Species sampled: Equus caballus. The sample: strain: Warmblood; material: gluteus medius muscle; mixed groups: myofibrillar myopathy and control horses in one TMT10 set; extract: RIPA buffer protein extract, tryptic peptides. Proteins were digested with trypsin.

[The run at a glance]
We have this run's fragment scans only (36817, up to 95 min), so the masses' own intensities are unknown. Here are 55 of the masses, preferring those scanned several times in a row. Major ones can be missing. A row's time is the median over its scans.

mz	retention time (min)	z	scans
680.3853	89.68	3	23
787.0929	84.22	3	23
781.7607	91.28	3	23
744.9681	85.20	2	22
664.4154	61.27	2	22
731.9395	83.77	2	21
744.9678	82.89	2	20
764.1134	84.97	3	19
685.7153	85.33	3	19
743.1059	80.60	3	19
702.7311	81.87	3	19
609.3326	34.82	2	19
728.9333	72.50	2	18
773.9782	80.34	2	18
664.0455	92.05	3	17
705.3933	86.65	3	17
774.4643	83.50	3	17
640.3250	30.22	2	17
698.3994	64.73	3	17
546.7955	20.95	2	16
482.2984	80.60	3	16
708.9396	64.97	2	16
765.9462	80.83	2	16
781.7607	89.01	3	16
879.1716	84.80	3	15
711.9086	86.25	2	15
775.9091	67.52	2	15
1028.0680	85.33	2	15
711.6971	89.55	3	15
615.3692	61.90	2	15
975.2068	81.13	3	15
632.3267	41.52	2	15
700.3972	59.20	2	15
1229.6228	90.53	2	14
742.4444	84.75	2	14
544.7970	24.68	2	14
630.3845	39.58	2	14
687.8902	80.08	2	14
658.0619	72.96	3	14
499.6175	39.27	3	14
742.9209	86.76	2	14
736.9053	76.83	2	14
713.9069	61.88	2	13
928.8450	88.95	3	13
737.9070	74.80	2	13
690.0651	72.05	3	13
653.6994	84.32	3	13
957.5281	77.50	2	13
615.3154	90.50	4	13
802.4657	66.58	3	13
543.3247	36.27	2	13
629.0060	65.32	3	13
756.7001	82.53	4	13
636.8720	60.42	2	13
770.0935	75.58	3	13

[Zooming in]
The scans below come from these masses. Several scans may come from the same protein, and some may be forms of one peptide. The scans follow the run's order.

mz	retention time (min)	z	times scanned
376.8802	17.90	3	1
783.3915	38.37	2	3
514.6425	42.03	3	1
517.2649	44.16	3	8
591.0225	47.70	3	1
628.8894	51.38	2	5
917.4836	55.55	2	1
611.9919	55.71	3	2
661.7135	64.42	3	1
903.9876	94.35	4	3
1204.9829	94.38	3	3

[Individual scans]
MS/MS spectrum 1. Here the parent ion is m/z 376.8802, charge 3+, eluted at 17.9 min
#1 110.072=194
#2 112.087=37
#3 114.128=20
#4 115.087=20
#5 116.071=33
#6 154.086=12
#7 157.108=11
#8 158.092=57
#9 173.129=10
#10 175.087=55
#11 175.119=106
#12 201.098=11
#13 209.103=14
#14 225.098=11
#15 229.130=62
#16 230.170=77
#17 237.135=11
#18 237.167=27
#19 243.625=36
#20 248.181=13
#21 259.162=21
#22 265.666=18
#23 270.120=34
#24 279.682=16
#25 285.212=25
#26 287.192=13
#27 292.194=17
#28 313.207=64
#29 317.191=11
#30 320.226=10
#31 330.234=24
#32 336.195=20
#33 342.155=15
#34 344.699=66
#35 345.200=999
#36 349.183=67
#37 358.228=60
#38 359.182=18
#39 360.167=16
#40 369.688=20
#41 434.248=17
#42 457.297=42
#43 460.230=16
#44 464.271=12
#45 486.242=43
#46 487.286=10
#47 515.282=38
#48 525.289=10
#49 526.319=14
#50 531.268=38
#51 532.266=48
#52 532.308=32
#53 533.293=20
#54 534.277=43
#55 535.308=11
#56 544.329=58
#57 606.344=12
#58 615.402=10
First choice: (tmt)-QVSVHSSR
Assignment confidence: very strong
Also possible: none
Fragment matches: y1 at 175.119 | y3 at 349.183 | y4 at 486.242 | y4++ at 243.625 | b1 at 358.228 | b2 at 457.297 | b3 at 544.329 | b6++ at 434.248 | y1-H2O at 157.108 | y1-NH3 at 158.092 | b3-H2O at 526.319 | a1 at 330.234 | imm H at 110.072 | imm R-NH3 at 112.087 | intact tag at 230.170
Likely also present: (tmt)-YAAAHVHAHAAR (4+, m/z 376.71): y3 at 317.191 | b2 at 464.271 | y5 at 525.289 | b3 at 535.308 | b4 at 606.344

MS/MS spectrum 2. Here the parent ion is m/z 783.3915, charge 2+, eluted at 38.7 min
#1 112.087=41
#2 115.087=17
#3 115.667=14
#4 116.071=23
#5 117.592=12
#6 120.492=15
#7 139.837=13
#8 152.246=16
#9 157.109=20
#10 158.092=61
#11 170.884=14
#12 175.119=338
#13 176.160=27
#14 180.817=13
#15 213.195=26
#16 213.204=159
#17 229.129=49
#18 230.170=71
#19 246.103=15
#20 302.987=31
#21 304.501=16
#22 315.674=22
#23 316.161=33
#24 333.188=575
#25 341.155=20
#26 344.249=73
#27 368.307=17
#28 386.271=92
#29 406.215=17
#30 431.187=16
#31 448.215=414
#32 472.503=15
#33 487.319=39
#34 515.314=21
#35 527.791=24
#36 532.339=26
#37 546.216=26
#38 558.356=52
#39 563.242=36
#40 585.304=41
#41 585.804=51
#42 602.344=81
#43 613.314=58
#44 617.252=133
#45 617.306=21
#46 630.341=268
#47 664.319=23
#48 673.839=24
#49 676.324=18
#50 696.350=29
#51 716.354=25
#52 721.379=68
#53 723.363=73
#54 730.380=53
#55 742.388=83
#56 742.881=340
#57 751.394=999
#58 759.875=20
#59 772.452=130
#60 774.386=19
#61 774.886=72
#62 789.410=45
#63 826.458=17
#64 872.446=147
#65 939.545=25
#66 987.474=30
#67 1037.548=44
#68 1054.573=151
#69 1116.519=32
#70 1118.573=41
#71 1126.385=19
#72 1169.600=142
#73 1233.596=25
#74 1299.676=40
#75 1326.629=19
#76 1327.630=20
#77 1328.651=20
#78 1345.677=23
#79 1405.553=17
First choice: (tmt)-REDM(ox)ILDDSAR
Assignment confidence: very strong
Also possible: none
Fragment matches: y1 at 175.119 | y3 at 333.188 | y4 at 448.215 | y5 at 563.242 | y6 at 676.324 | y7 at 789.410 | b1 at 386.271 | b2 at 515.314 | b3 at 630.341 | b7 at 1118.573 | b8 at 1233.596 | b8++ at 617.306 | y1-H2O at 157.109 | y1-NH3 at 158.092 | y2-NH3 at 229.129 | y3-NH3 at 316.161 | y4-NH3 at 431.187 | y5-NH3 at 546.216 | y9-CH4SO at 987.474 | y10-CH4SO at 1116.519 | b3-NH3 at 613.314 | b5-CH4SO at 826.458 | b5-H2O at 872.446 | b6-CH4SO at 939.545 | b7-CH4SO at 1054.573 | b8-CH4SO at 1169.600 | a2 at 487.319 | a3 at 602.344 | precursor-CH4SO++ at 751.394 | precursor-H2O++ at 774.386 | precursor-NH3++ at 774.886 | imm R-NH3 at 112.087 | intact tag at 230.170

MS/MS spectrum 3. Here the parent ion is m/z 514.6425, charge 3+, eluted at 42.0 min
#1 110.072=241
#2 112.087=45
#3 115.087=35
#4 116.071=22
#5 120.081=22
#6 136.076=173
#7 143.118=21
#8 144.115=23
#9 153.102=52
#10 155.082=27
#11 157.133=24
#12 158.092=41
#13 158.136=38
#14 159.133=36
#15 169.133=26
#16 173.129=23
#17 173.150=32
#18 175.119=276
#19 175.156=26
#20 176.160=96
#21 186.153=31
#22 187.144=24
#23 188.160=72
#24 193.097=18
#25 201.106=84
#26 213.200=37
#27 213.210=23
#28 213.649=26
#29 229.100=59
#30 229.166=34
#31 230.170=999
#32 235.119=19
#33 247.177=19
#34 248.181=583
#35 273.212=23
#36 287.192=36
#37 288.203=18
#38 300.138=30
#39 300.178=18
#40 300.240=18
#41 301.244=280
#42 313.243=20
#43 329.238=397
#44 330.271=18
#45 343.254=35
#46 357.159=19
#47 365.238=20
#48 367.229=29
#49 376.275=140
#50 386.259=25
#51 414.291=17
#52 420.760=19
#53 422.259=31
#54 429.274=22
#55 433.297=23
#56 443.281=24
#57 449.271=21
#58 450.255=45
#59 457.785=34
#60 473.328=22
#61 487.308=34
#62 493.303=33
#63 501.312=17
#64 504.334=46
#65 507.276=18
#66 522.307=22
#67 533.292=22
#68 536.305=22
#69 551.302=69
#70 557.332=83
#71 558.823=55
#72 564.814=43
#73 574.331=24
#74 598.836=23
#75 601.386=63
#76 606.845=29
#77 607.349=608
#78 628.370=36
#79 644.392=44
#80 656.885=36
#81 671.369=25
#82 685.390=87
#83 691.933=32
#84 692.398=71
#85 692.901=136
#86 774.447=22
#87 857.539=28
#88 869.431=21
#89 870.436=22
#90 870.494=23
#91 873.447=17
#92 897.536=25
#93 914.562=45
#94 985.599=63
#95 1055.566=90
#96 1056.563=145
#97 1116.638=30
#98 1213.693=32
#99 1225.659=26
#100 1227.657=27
First choice: (tmt)-VPMAGPVK(tmt)ER
Assignment confidence: very strong
Also possible: none
Fragment matches: y1 at 175.119 | y5 at 857.539 | y5++ at 429.274 | y6 at 914.562 | y6++ at 457.785 | y7 at 985.599 | y7++ at 493.303 | y8 at 1116.638 | y8++ at 558.823 | y9 at 1213.693 | y9++ at 607.349 | b1 at 329.238 | b3 at 557.332 | b4 at 628.370 | b5 at 685.390 | y1-NH3 at 158.092 | y3-NH3 at 644.392 | y5-NH3++ at 420.760 | y6-NH3 at 897.536 | y6-NH3++ at 449.271 | y9-NH3++ at 598.836 | a1 at 301.244 | PMA internal at 300.138 | PMAG internal at 357.159 | imm R-NH3 at 112.087 | intact tag at 230.170

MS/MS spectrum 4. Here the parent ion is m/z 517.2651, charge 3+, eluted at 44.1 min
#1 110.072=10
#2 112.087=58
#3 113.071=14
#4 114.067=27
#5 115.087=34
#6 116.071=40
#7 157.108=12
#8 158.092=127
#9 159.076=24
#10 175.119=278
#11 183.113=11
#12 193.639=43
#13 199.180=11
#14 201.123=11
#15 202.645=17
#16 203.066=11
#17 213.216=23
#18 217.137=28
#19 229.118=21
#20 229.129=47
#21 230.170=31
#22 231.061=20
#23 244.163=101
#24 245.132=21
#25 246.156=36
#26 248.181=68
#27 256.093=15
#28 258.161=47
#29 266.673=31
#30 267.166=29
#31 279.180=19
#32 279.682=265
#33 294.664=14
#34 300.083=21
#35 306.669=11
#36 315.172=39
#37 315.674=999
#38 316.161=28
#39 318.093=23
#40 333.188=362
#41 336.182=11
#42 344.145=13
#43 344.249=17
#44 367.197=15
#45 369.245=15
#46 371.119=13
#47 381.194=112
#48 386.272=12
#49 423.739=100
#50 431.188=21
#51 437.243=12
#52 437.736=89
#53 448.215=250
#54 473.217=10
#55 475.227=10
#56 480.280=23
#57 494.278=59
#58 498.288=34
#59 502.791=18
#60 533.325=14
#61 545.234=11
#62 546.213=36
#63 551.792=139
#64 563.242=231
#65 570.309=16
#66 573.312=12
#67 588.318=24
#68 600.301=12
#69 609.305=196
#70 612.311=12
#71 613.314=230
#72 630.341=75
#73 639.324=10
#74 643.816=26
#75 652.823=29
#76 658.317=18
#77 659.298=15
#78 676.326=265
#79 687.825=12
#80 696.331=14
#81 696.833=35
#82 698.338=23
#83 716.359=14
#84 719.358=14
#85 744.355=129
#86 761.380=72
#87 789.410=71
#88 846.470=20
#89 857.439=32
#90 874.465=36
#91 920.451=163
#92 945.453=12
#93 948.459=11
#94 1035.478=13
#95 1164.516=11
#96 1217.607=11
Relative to scan 2, this peptide measures about 15.99 Da lighter. Recurring here: that scan's b1, b3, y1, y3, y4, y5, y6 and y7. Shifted by that mass, divided by the ion's charge: scan 2's b8 to 1217.607, b8++ to 609.305.
First choice: (tmt)-REDMILDDSAR
Assignment confidence: very strong
Also possible: none
Fragment matches: y1 at 175.119 | y2 at 246.156 | y3 at 333.188 | y4 at 448.215 | y5 at 563.242 | y6 at 676.326 | y7 at 789.410 | y8 at 920.451 | y9 at 1035.478 | y10 at 1164.516 | b1 at 386.272 | b1++ at 193.639 | b2++ at 258.161 | b3 at 630.341 | b3++ at 315.674 | b4 at 761.380 | b4++ at 381.194 | b5 at 874.465 | b5++ at 437.736 | b6++ at 494.278 | b7++ at 551.792 | b8 at 1217.607 | b8++ at 609.305 | b9++ at 652.823 | y1-H2O at 157.108 | y1-NH3 at 158.092 | y2-NH3 at 229.129 | y3-NH3 at 316.161 | y4-NH3 at 431.188 | y5-H2O at 545.234 | y5-NH3 at 546.213 | y6-H2O at 658.317 | y6-NH3 at 659.298 | b2-NH3 at 498.288 | b3-NH3 at 613.314 | b3-H2O++ at 306.669 | b4-NH3 at 744.355 | b5-NH3 at 857.439 | b8-H2O++ at 600.301 | b9-H2O++ at 643.816 | a5 at 846.470 | SA internal at 159.076 | LD-CO internal at 201.123 | DS internal at 203.066 | MI-CO internal at 217.137 | LD internal at 229.118 | DD internal at 231.061 | MI internal at 245.132 | DDS-H2O internal at 300.083 | DDS internal at 318.093 | LDD internal at 344.145 | imm R-NH3 at 112.087 | intact tag at 230.170

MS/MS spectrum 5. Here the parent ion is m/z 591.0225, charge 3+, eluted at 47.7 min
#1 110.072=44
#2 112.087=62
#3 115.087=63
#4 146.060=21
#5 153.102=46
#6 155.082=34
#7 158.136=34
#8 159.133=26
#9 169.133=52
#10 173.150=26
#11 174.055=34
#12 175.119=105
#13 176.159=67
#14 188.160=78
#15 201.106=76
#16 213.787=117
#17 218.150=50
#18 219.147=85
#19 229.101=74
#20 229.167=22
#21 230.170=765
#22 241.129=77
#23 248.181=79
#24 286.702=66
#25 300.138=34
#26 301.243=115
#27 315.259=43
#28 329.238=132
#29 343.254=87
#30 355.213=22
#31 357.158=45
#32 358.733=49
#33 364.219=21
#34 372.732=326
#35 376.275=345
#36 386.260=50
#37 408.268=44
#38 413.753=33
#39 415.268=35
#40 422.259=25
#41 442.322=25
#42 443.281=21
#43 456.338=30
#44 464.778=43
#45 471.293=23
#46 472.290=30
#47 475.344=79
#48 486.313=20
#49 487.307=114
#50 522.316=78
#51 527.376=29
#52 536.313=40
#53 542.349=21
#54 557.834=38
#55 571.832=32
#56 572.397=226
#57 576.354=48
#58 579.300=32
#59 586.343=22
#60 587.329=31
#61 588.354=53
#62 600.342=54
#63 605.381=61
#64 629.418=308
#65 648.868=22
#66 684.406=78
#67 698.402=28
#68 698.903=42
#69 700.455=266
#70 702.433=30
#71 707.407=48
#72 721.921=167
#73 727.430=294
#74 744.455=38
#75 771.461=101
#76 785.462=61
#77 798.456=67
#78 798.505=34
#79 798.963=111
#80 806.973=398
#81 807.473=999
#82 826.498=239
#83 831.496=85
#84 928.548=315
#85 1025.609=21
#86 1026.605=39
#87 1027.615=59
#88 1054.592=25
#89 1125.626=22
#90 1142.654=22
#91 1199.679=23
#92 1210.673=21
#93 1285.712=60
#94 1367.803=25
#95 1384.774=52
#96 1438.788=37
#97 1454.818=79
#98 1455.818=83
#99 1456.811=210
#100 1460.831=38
First choice: (tmt)-VGTTRVPMAGPVK(tmt)
Assignment confidence: very strong
Also possible: none
Fragment matches: y1 at 376.275 | y2 at 475.344 | y3 at 572.397 | y3++ at 286.702 | y4 at 629.418 | y5 at 700.455 | y6 at 831.496 | y7 at 928.548 | y7++ at 464.778 | y8 at 1027.615 | y12++ at 721.921 | b1 at 329.238 | b2 at 386.260 | b3 at 487.307 | b4 at 588.354 | b5 at 744.455 | b5++ at 372.732 | b8++ at 536.313 | b9 at 1142.654 | b9++ at 571.832 | b10 at 1199.679 | b10++ at 600.342 | b11++ at 648.868 | b12++ at 698.402 | y11-H2O at 1367.803 | y11-H2O++ at 684.406 | b5-NH3 at 727.430 | b5-NH3++ at 364.219 | b6-NH3 at 826.498 | b6-NH3++ at 413.753 | b8-NH3 at 1054.592 | b9-NH3 at 1125.626 | a1 at 301.243 | GP internal at 155.082 | PM-CO internal at 201.106 | PM internal at 229.101 | PMA internal at 300.138 | PMAG internal at 357.158 | imm R-NH3 at 112.087 | intact tag at 230.170 | b12++ isotope at 698.903

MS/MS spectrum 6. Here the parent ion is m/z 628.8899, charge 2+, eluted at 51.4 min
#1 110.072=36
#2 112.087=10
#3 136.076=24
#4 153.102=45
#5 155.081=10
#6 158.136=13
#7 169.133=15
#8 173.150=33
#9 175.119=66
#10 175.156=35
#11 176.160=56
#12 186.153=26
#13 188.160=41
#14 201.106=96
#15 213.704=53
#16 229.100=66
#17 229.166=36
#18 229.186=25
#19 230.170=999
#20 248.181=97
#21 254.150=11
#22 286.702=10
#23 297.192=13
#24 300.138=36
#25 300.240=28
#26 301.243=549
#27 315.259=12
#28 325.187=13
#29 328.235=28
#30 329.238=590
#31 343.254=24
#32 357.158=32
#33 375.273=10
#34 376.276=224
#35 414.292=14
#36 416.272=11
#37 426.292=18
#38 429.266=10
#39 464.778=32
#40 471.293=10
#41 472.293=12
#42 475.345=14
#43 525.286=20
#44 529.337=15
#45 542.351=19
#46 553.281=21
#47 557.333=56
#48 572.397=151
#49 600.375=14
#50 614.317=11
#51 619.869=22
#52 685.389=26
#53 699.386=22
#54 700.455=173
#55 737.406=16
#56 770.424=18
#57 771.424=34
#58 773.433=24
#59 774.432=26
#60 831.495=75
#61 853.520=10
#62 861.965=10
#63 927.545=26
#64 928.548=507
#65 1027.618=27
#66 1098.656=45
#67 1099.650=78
Against scan 3, the neutral mass is about 285.14 Da lighter. The peaks in common include scan 3's b1, b3 and b5. Moved by the same mass, divided by the ion's charge: scan 3's y5 to 572.397 (y3 here), y7 to 700.455 (y5 here), y8 to 831.495 (y6 here), y9 to 928.548 (y7 here), y9++ to 464.778 (y7++ here).
First choice: (tmt)-VPMAGPVK(tmt)
Assignment confidence: very strong
Also possible: none
Fragment matches: y1 at 376.276 | y2 at 475.345 | y3 at 572.397 | y5 at 700.455 | y6 at 831.495 | y7 at 928.548 | y7++ at 464.778 | b1 at 329.238 | b2 at 426.292 | b3 at 557.333 | b5 at 685.389 | a1 at 301.243 | a3 at 529.337 | GP internal at 155.081 | PM-CO internal at 201.106 | PM internal at 229.100 | GPV internal at 254.150 | PMA internal at 300.138 | AGPV internal at 325.187 | PMAG internal at 357.158 | PMAGPV internal at 553.281 | intact tag at 230.170

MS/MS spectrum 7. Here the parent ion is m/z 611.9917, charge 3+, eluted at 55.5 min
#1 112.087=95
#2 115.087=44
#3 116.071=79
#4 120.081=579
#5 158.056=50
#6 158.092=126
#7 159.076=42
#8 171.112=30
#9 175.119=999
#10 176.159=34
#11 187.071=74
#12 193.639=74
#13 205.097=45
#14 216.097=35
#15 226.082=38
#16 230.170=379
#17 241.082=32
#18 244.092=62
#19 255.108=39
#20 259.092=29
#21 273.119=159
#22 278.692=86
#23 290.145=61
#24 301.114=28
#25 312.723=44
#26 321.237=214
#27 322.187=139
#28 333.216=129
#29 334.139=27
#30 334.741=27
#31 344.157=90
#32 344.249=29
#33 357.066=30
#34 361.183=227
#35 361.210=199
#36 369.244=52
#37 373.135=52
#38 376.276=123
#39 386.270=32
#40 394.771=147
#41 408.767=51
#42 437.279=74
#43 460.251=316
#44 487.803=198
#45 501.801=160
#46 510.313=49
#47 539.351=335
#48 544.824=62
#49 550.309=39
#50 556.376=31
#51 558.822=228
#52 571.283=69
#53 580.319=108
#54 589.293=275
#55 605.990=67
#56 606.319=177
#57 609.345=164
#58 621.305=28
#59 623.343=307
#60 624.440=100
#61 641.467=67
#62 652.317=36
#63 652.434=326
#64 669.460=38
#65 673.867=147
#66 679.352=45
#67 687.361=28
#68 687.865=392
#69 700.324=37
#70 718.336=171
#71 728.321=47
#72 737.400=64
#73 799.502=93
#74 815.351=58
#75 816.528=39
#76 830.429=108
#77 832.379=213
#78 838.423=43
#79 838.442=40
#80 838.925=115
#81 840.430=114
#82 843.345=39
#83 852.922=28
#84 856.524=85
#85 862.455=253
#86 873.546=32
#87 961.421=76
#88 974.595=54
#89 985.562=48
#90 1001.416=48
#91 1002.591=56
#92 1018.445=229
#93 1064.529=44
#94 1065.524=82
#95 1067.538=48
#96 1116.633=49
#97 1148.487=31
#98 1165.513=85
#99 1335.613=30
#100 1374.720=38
First choice: (tmt)-RIGIFGENEEVADR
Assignment confidence: very strong
Also possible: none
Fragment matches: y1 at 175.119 | y2 at 290.145 | y3 at 361.183 | y4 at 460.251 | y5 at 589.293 | y6 at 718.336 | y7 at 832.379 | y8 at 961.421 | y9 at 1018.445 | y10 at 1165.513 | y12 at 1335.613 | b1 at 386.270 | b1++ at 193.639 | b3 at 556.376 | b3++ at 278.692 | b4 at 669.460 | b5 at 816.528 | b5++ at 408.767 | b6 at 873.546 | b6++ at 437.279 | b7 at 1002.591 | b7++ at 501.801 | b8 at 1116.633 | b8++ at 558.822 | b9++ at 623.343 | b10 at 1374.720 | b10++ at 687.865 | b11++ at 737.400 | b13++ at 830.429 | y1-NH3 at 158.092 | y2-NH3 at 273.119 | y3-NH3 at 344.157 | y5-H2O at 571.283 | y6-H2O at 700.324 | y7-NH3 at 815.351 | y9-NH3 at 1001.416 | y10-NH3 at 1148.487 | b3-NH3 at 539.351 | b4-NH3 at 652.434 | b5-NH3 at 799.502 | b6-NH3 at 856.524 | b7-NH3 at 985.562 | b8-NH3++ at 550.309 | b10-NH3++ at 679.352 | a4 at 641.467 | a7 at 974.595 | precursor-H2O+++ at 605.990 | precursor-NH3+++ at 606.319 | GE-CO internal at 159.076 | IG internal at 171.112 | GE internal at 187.071 | FG internal at 205.097 | EN-CO internal at 216.097 | EN-H2O internal at 226.082 | EE-H2O internal at 241.082 | EN internal at 244.092 | EE internal at 259.092 | GEN internal at 301.114 | FGE internal at 334.139 | ENE internal at 373.135 | imm R-NH3 at 112.087 | imm F at 120.081 | intact tag at 230.170

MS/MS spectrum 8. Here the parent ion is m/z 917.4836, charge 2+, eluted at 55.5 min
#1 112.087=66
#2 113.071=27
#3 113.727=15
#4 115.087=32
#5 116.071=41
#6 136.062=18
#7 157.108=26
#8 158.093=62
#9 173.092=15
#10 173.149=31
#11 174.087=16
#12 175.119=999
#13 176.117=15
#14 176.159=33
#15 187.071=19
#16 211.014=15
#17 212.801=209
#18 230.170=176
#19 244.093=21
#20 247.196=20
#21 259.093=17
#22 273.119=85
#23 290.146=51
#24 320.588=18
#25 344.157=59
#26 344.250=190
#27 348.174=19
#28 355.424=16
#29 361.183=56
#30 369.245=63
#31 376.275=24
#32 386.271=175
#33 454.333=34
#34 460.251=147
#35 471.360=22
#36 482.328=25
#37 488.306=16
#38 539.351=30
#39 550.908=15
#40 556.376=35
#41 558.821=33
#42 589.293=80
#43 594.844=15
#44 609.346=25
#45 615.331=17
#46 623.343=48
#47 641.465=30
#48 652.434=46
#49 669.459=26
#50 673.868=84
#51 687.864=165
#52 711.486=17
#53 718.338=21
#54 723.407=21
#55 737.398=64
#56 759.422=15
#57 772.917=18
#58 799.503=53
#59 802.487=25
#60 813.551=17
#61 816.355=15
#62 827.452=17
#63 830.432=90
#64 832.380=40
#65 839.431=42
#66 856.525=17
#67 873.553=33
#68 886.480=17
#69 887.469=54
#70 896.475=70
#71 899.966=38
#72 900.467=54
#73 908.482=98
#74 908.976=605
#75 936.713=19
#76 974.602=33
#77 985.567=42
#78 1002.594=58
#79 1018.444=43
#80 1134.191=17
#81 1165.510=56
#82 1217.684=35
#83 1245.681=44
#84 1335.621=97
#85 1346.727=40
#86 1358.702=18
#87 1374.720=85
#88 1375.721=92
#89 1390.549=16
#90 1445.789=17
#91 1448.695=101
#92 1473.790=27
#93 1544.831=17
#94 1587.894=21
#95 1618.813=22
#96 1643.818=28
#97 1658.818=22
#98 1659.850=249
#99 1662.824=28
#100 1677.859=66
Same neutral mass as scan 7, in a different charge state and at about the same time. Shared peaks include that scan's y3, y4, y5, y6, y7, y9, y10 and y12.
First choice: (tmt)-RIGIFGENEEVADR
Assignment confidence: very strong
Also possible: none
Fragment matches: y1 at 175.119 | y2 at 290.146 | y3 at 361.183 | y4 at 460.251 | y5 at 589.293 | y6 at 718.338 | y7 at 832.380 | y9 at 1018.444 | y10 at 1165.510 | y12 at 1335.621 | y13 at 1448.695 | b1 at 386.271 | b3 at 556.376 | b4 at 669.459 | b6 at 873.553 | b7 at 1002.594 | b8++ at 558.821 | b9 at 1245.681 | b9++ at 623.343 | b10 at 1374.720 | b10++ at 687.864 | b11 at 1473.790 | b11++ at 737.398 | b12 at 1544.831 | b12++ at 772.917 | b13 at 1659.850 | b13++ at 830.432 | y1-H2O at 157.108 | y1-NH3 at 158.093 | y2-NH3 at 273.119 | y3-NH3 at 344.157 | b2-NH3 at 482.328 | b3-NH3 at 539.351 | b4-NH3 at 652.434 | b5-NH3 at 799.503 | b6-NH3 at 856.525 | b7-NH3 at 985.567 | a2 at 471.360 | a4 at 641.465 | a7 at 974.602 | a9 at 1217.684 | a10 at 1346.727 | a11 at 1445.789 | precursor-H2O++ at 908.482 | precursor-NH3++ at 908.976 | GE internal at 187.071 | EN internal at 244.093 | EE internal at 259.093 | imm R-NH3 at 112.087 | intact tag at 230.170 | b10 isotope at 1375.721

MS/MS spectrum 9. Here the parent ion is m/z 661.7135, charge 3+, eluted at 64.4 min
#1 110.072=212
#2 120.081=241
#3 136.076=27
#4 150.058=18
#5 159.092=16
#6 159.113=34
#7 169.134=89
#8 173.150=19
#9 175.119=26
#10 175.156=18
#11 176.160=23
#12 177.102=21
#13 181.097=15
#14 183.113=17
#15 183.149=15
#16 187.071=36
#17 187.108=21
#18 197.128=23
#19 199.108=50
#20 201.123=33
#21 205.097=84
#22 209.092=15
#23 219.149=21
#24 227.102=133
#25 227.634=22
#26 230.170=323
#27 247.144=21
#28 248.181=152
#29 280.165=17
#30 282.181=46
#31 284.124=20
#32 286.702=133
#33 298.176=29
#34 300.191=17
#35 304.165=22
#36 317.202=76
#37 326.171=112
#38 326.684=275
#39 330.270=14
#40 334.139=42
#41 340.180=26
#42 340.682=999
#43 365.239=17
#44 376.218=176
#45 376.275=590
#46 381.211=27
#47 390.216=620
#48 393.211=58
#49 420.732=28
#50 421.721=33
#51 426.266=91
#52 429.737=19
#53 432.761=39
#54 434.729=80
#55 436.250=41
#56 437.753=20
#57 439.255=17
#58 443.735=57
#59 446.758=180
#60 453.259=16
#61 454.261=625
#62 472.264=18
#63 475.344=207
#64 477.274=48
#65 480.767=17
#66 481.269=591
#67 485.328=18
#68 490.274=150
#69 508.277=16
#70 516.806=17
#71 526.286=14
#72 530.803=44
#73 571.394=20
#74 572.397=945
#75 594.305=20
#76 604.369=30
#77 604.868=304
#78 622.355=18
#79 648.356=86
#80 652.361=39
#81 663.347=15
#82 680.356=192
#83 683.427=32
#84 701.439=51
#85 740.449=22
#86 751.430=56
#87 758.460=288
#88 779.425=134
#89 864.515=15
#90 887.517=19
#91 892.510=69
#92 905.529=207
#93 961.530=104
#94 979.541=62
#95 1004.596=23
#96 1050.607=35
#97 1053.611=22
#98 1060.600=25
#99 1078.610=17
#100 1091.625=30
First choice: (tmt)-SHPEVLSVFGEPVK(tmt)
Assignment confidence: very strong
Also possible: none
Fragment matches: y1 at 376.275 | y2 at 475.344 | y3 at 572.397 | y3++ at 286.702 | y4 at 701.439 | y5 at 758.460 | y6 at 905.529 | y7 at 1004.596 | y8 at 1091.625 | b1 at 317.202 | b2 at 454.261 | b2++ at 227.634 | b4 at 680.356 | b4++ at 340.682 | b5 at 779.425 | b5++ at 390.216 | b6 at 892.510 | b6++ at 446.758 | b7 at 979.541 | b7++ at 490.274 | b8 at 1078.610 | y4-H2O at 683.427 | y5-H2O at 740.449 | y6-H2O at 887.517 | b2-H2O at 436.250 | b5-H2O++ at 381.211 | b6-H2O++ at 437.753 | b7-H2O at 961.530 | b7-H2O++ at 481.269 | b8-H2O at 1060.600 | b8-H2O++ at 530.803 | a2 at 426.266 | a4 at 652.361 | a5 at 751.430 | a6 at 864.515 | a8 at 1050.607 | SV-CO internal at 159.113 | PV-CO internal at 169.134 | FG-CO internal at 177.102 | LS-H2O internal at 183.113 | GE internal at 187.071 | SV internal at 187.108 | PV internal at 197.128 | PE-CO internal at 199.108 | LS internal at 201.123 | FG internal at 205.097 | PE-H2O internal at 209.092 | VF-CO internal at 219.149 | PE internal at 227.102 | VF internal at 247.144 | VLS-H2O internal at 282.181 | GEP internal at 284.124 | VLS internal at 300.191 | VFG internal at 304.165 | PEV internal at 326.171 | FGE internal at 334.139 | PEVL internal at 439.255 | PEVLS internal at 526.286 | imm H at 110.072 | imm F at 120.081 | intact tag at 230.170

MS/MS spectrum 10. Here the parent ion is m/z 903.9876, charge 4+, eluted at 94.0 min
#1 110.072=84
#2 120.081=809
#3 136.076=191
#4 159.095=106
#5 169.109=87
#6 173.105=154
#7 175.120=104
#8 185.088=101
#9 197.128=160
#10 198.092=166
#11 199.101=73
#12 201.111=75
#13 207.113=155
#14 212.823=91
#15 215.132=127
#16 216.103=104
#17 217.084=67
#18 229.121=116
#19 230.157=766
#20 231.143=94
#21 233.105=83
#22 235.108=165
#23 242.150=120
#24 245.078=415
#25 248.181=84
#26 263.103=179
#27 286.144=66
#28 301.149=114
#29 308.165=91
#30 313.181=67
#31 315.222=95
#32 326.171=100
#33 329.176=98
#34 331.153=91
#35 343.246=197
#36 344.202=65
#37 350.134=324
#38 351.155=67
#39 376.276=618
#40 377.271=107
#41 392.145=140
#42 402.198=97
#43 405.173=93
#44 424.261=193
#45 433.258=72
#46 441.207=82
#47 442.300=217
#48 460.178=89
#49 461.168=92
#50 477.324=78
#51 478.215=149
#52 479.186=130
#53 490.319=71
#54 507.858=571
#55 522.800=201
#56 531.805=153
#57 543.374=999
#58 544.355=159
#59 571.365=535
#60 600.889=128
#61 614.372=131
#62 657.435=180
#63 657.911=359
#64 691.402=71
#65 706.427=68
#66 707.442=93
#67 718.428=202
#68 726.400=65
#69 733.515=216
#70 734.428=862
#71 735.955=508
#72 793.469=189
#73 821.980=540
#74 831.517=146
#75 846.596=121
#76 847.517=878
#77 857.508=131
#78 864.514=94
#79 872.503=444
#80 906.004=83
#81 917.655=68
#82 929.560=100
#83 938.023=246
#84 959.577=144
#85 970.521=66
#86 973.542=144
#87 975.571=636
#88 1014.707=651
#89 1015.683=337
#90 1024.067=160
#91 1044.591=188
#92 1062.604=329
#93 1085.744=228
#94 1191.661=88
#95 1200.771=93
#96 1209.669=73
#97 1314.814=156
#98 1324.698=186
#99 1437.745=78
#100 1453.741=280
First choice: (tmt)-IVEYLQSFDEITAMTGDGVNDAPALK(tmt)K(tmt)
Assignment confidence: very strong
Also possible: none
Fragment matches: y1 at 376.276 | y4 at 917.655 | y5 at 1014.707 | y5++ at 507.858 | y6 at 1085.744 | y6++ at 543.374 | y7 at 1200.771 | y7++ at 600.889 | y8 at 1314.814 | y8++ at 657.911 | y9++ at 707.442 | y10++ at 735.955 | y11++ at 793.469 | y12++ at 821.980 | y13++ at 872.503 | y14++ at 938.023 | y15++ at 973.542 | y16++ at 1024.067 | b3 at 571.365 | b4 at 734.428 | b5 at 847.517 | b6 at 975.571 | b7 at 1062.604 | b8 at 1209.669 | b9 at 1324.698 | b10 at 1453.741 | b7-H2O at 1044.591 | b8-H2O at 1191.661 | a4 at 706.427 | SF-CO internal at 207.113 | DE-CO internal at 217.084 | VE internal at 229.121 | SF internal at 235.108 | LQ internal at 242.150 | DE internal at 245.078 | FD internal at 263.103 | SFD internal at 350.134 | FDE internal at 392.145 | imm F at 120.081 | imm Y at 136.076

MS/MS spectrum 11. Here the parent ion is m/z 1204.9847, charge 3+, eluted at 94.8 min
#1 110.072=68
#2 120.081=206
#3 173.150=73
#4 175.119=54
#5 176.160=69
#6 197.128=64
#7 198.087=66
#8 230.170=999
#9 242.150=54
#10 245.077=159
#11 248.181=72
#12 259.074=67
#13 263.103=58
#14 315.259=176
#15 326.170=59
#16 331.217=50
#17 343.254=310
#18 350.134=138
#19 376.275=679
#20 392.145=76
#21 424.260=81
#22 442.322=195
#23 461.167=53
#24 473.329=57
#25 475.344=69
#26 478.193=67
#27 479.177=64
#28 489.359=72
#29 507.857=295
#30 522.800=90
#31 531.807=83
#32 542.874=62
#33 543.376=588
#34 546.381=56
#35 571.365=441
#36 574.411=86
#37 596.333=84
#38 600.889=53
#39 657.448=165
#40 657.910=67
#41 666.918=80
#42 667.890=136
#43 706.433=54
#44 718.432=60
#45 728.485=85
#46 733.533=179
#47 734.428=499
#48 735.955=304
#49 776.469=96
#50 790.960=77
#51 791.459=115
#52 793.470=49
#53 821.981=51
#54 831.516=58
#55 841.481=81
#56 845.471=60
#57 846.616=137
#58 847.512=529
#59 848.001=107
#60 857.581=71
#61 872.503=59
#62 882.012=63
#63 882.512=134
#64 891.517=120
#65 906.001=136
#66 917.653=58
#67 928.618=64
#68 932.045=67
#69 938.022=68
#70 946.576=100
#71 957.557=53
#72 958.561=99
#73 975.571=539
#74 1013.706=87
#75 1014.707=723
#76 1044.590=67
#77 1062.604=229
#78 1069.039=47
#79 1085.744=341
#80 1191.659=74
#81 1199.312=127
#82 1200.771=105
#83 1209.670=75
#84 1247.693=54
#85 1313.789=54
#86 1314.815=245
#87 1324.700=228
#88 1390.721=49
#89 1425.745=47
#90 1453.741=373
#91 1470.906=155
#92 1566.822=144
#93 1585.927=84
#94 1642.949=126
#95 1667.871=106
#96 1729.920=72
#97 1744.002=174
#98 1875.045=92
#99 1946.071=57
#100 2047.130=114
Same neutral mass as scan 10, in a different charge state. The peaks in common include scan 10's y7++, y8, y8++, y10++, y11++, y12++, y13++ and y14++.
First choice: (tmt)-IVEYLQSFDEITAMTGDGVNDAPALK(tmt)K(tmt)
Assignment confidence: very strong
Also possible: none
Fragment matches: y1 at 376.275 | y2 at 733.533 | y3 at 846.616 | y4 at 917.653 | y5 at 1014.707 | y5++ at 507.857 | y6 at 1085.744 | y6++ at 543.376 | y7 at 1200.771 | y7++ at 600.889 | y8 at 1314.815 | y8++ at 657.910 | y10 at 1470.906 | y10++ at 735.955 | y11 at 1585.927 | y11++ at 793.470 | y12 at 1642.949 | y12++ at 821.981 | y13 at 1744.002 | y13++ at 872.503 | y14 at 1875.045 | y14++ at 938.022 | y15 at 1946.071 | y16 at 2047.130 | b1 at 343.254 | b2 at 442.322 | b3 at 571.365 | b4 at 734.428 | b5 at 847.512 | b6 at 975.571 | b7 at 1062.604 | b8 at 1209.670 | b9 at 1324.700 | b10 at 1453.741 | b11 at 1566.822 | b12 at 1667.871 | b6-H2O at 957.557 | b7-H2O at 1044.590 | b8-H2O at 1191.659 | a1 at 315.259 | a4 at 706.433 | a10 at 1425.745 | precursor-NH3+++ at 1199.312 | LQ internal at 242.150 | DE internal at 245.077 | FD internal at 263.103 | SFD internal at 350.134 | FDE internal at 392.145 | QSFD internal at 478.193 | SFDE internal at 479.177 | imm F at 120.081 | intact tag at 230.170

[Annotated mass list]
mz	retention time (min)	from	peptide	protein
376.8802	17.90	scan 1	(tmt)-QVSVHSSR	TIMM21
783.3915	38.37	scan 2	(tmt)-REDM(ox)ILDDSAR	ATP2A1
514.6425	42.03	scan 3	(tmt)-VPMAGPVK(tmt)ER	ATP2A1
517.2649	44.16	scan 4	(tmt)-REDMILDDSAR	ATP2A1
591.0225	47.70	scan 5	(tmt)-VGTTRVPMAGPVK(tmt)	ATP2A1
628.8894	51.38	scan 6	(tmt)-VPMAGPVK(tmt)	ATP2A1
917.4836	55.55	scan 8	(tmt)-RIGIFGENEEVADR	ATP2A1
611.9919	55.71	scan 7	(tmt)-RIGIFGENEEVADR	ATP2A1
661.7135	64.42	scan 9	(tmt)-SHPEVLSVFGEPVK(tmt)	TIMM21
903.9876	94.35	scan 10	(tmt)-IVEYLQSFDEITAMTGDGVNDAPALK(tmt)K(tmt)	ATP2A1
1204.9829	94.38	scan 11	(tmt)-IVEYLQSFDEITAMTGDGVNDAPALK(tmt)K(tmt)	ATP2A1

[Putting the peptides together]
- Scans 1 and 9: 2 peptides of Mitochondrial import inner membrane translocase subunit Tim21 (TIMM21, F6XI41). These scans cover residues 82-89 and 151-164 of its 254 residues.
- Scans 2, 3, 4, 5, 6, 7, 8, 10 and 11: 6 peptides of Calcium-transporting ATPase (ATP2A1, A0A5F5PZQ9). These scans cover residues 529-543, 572-582, 637-650 and 686-712 of its 1000 residues.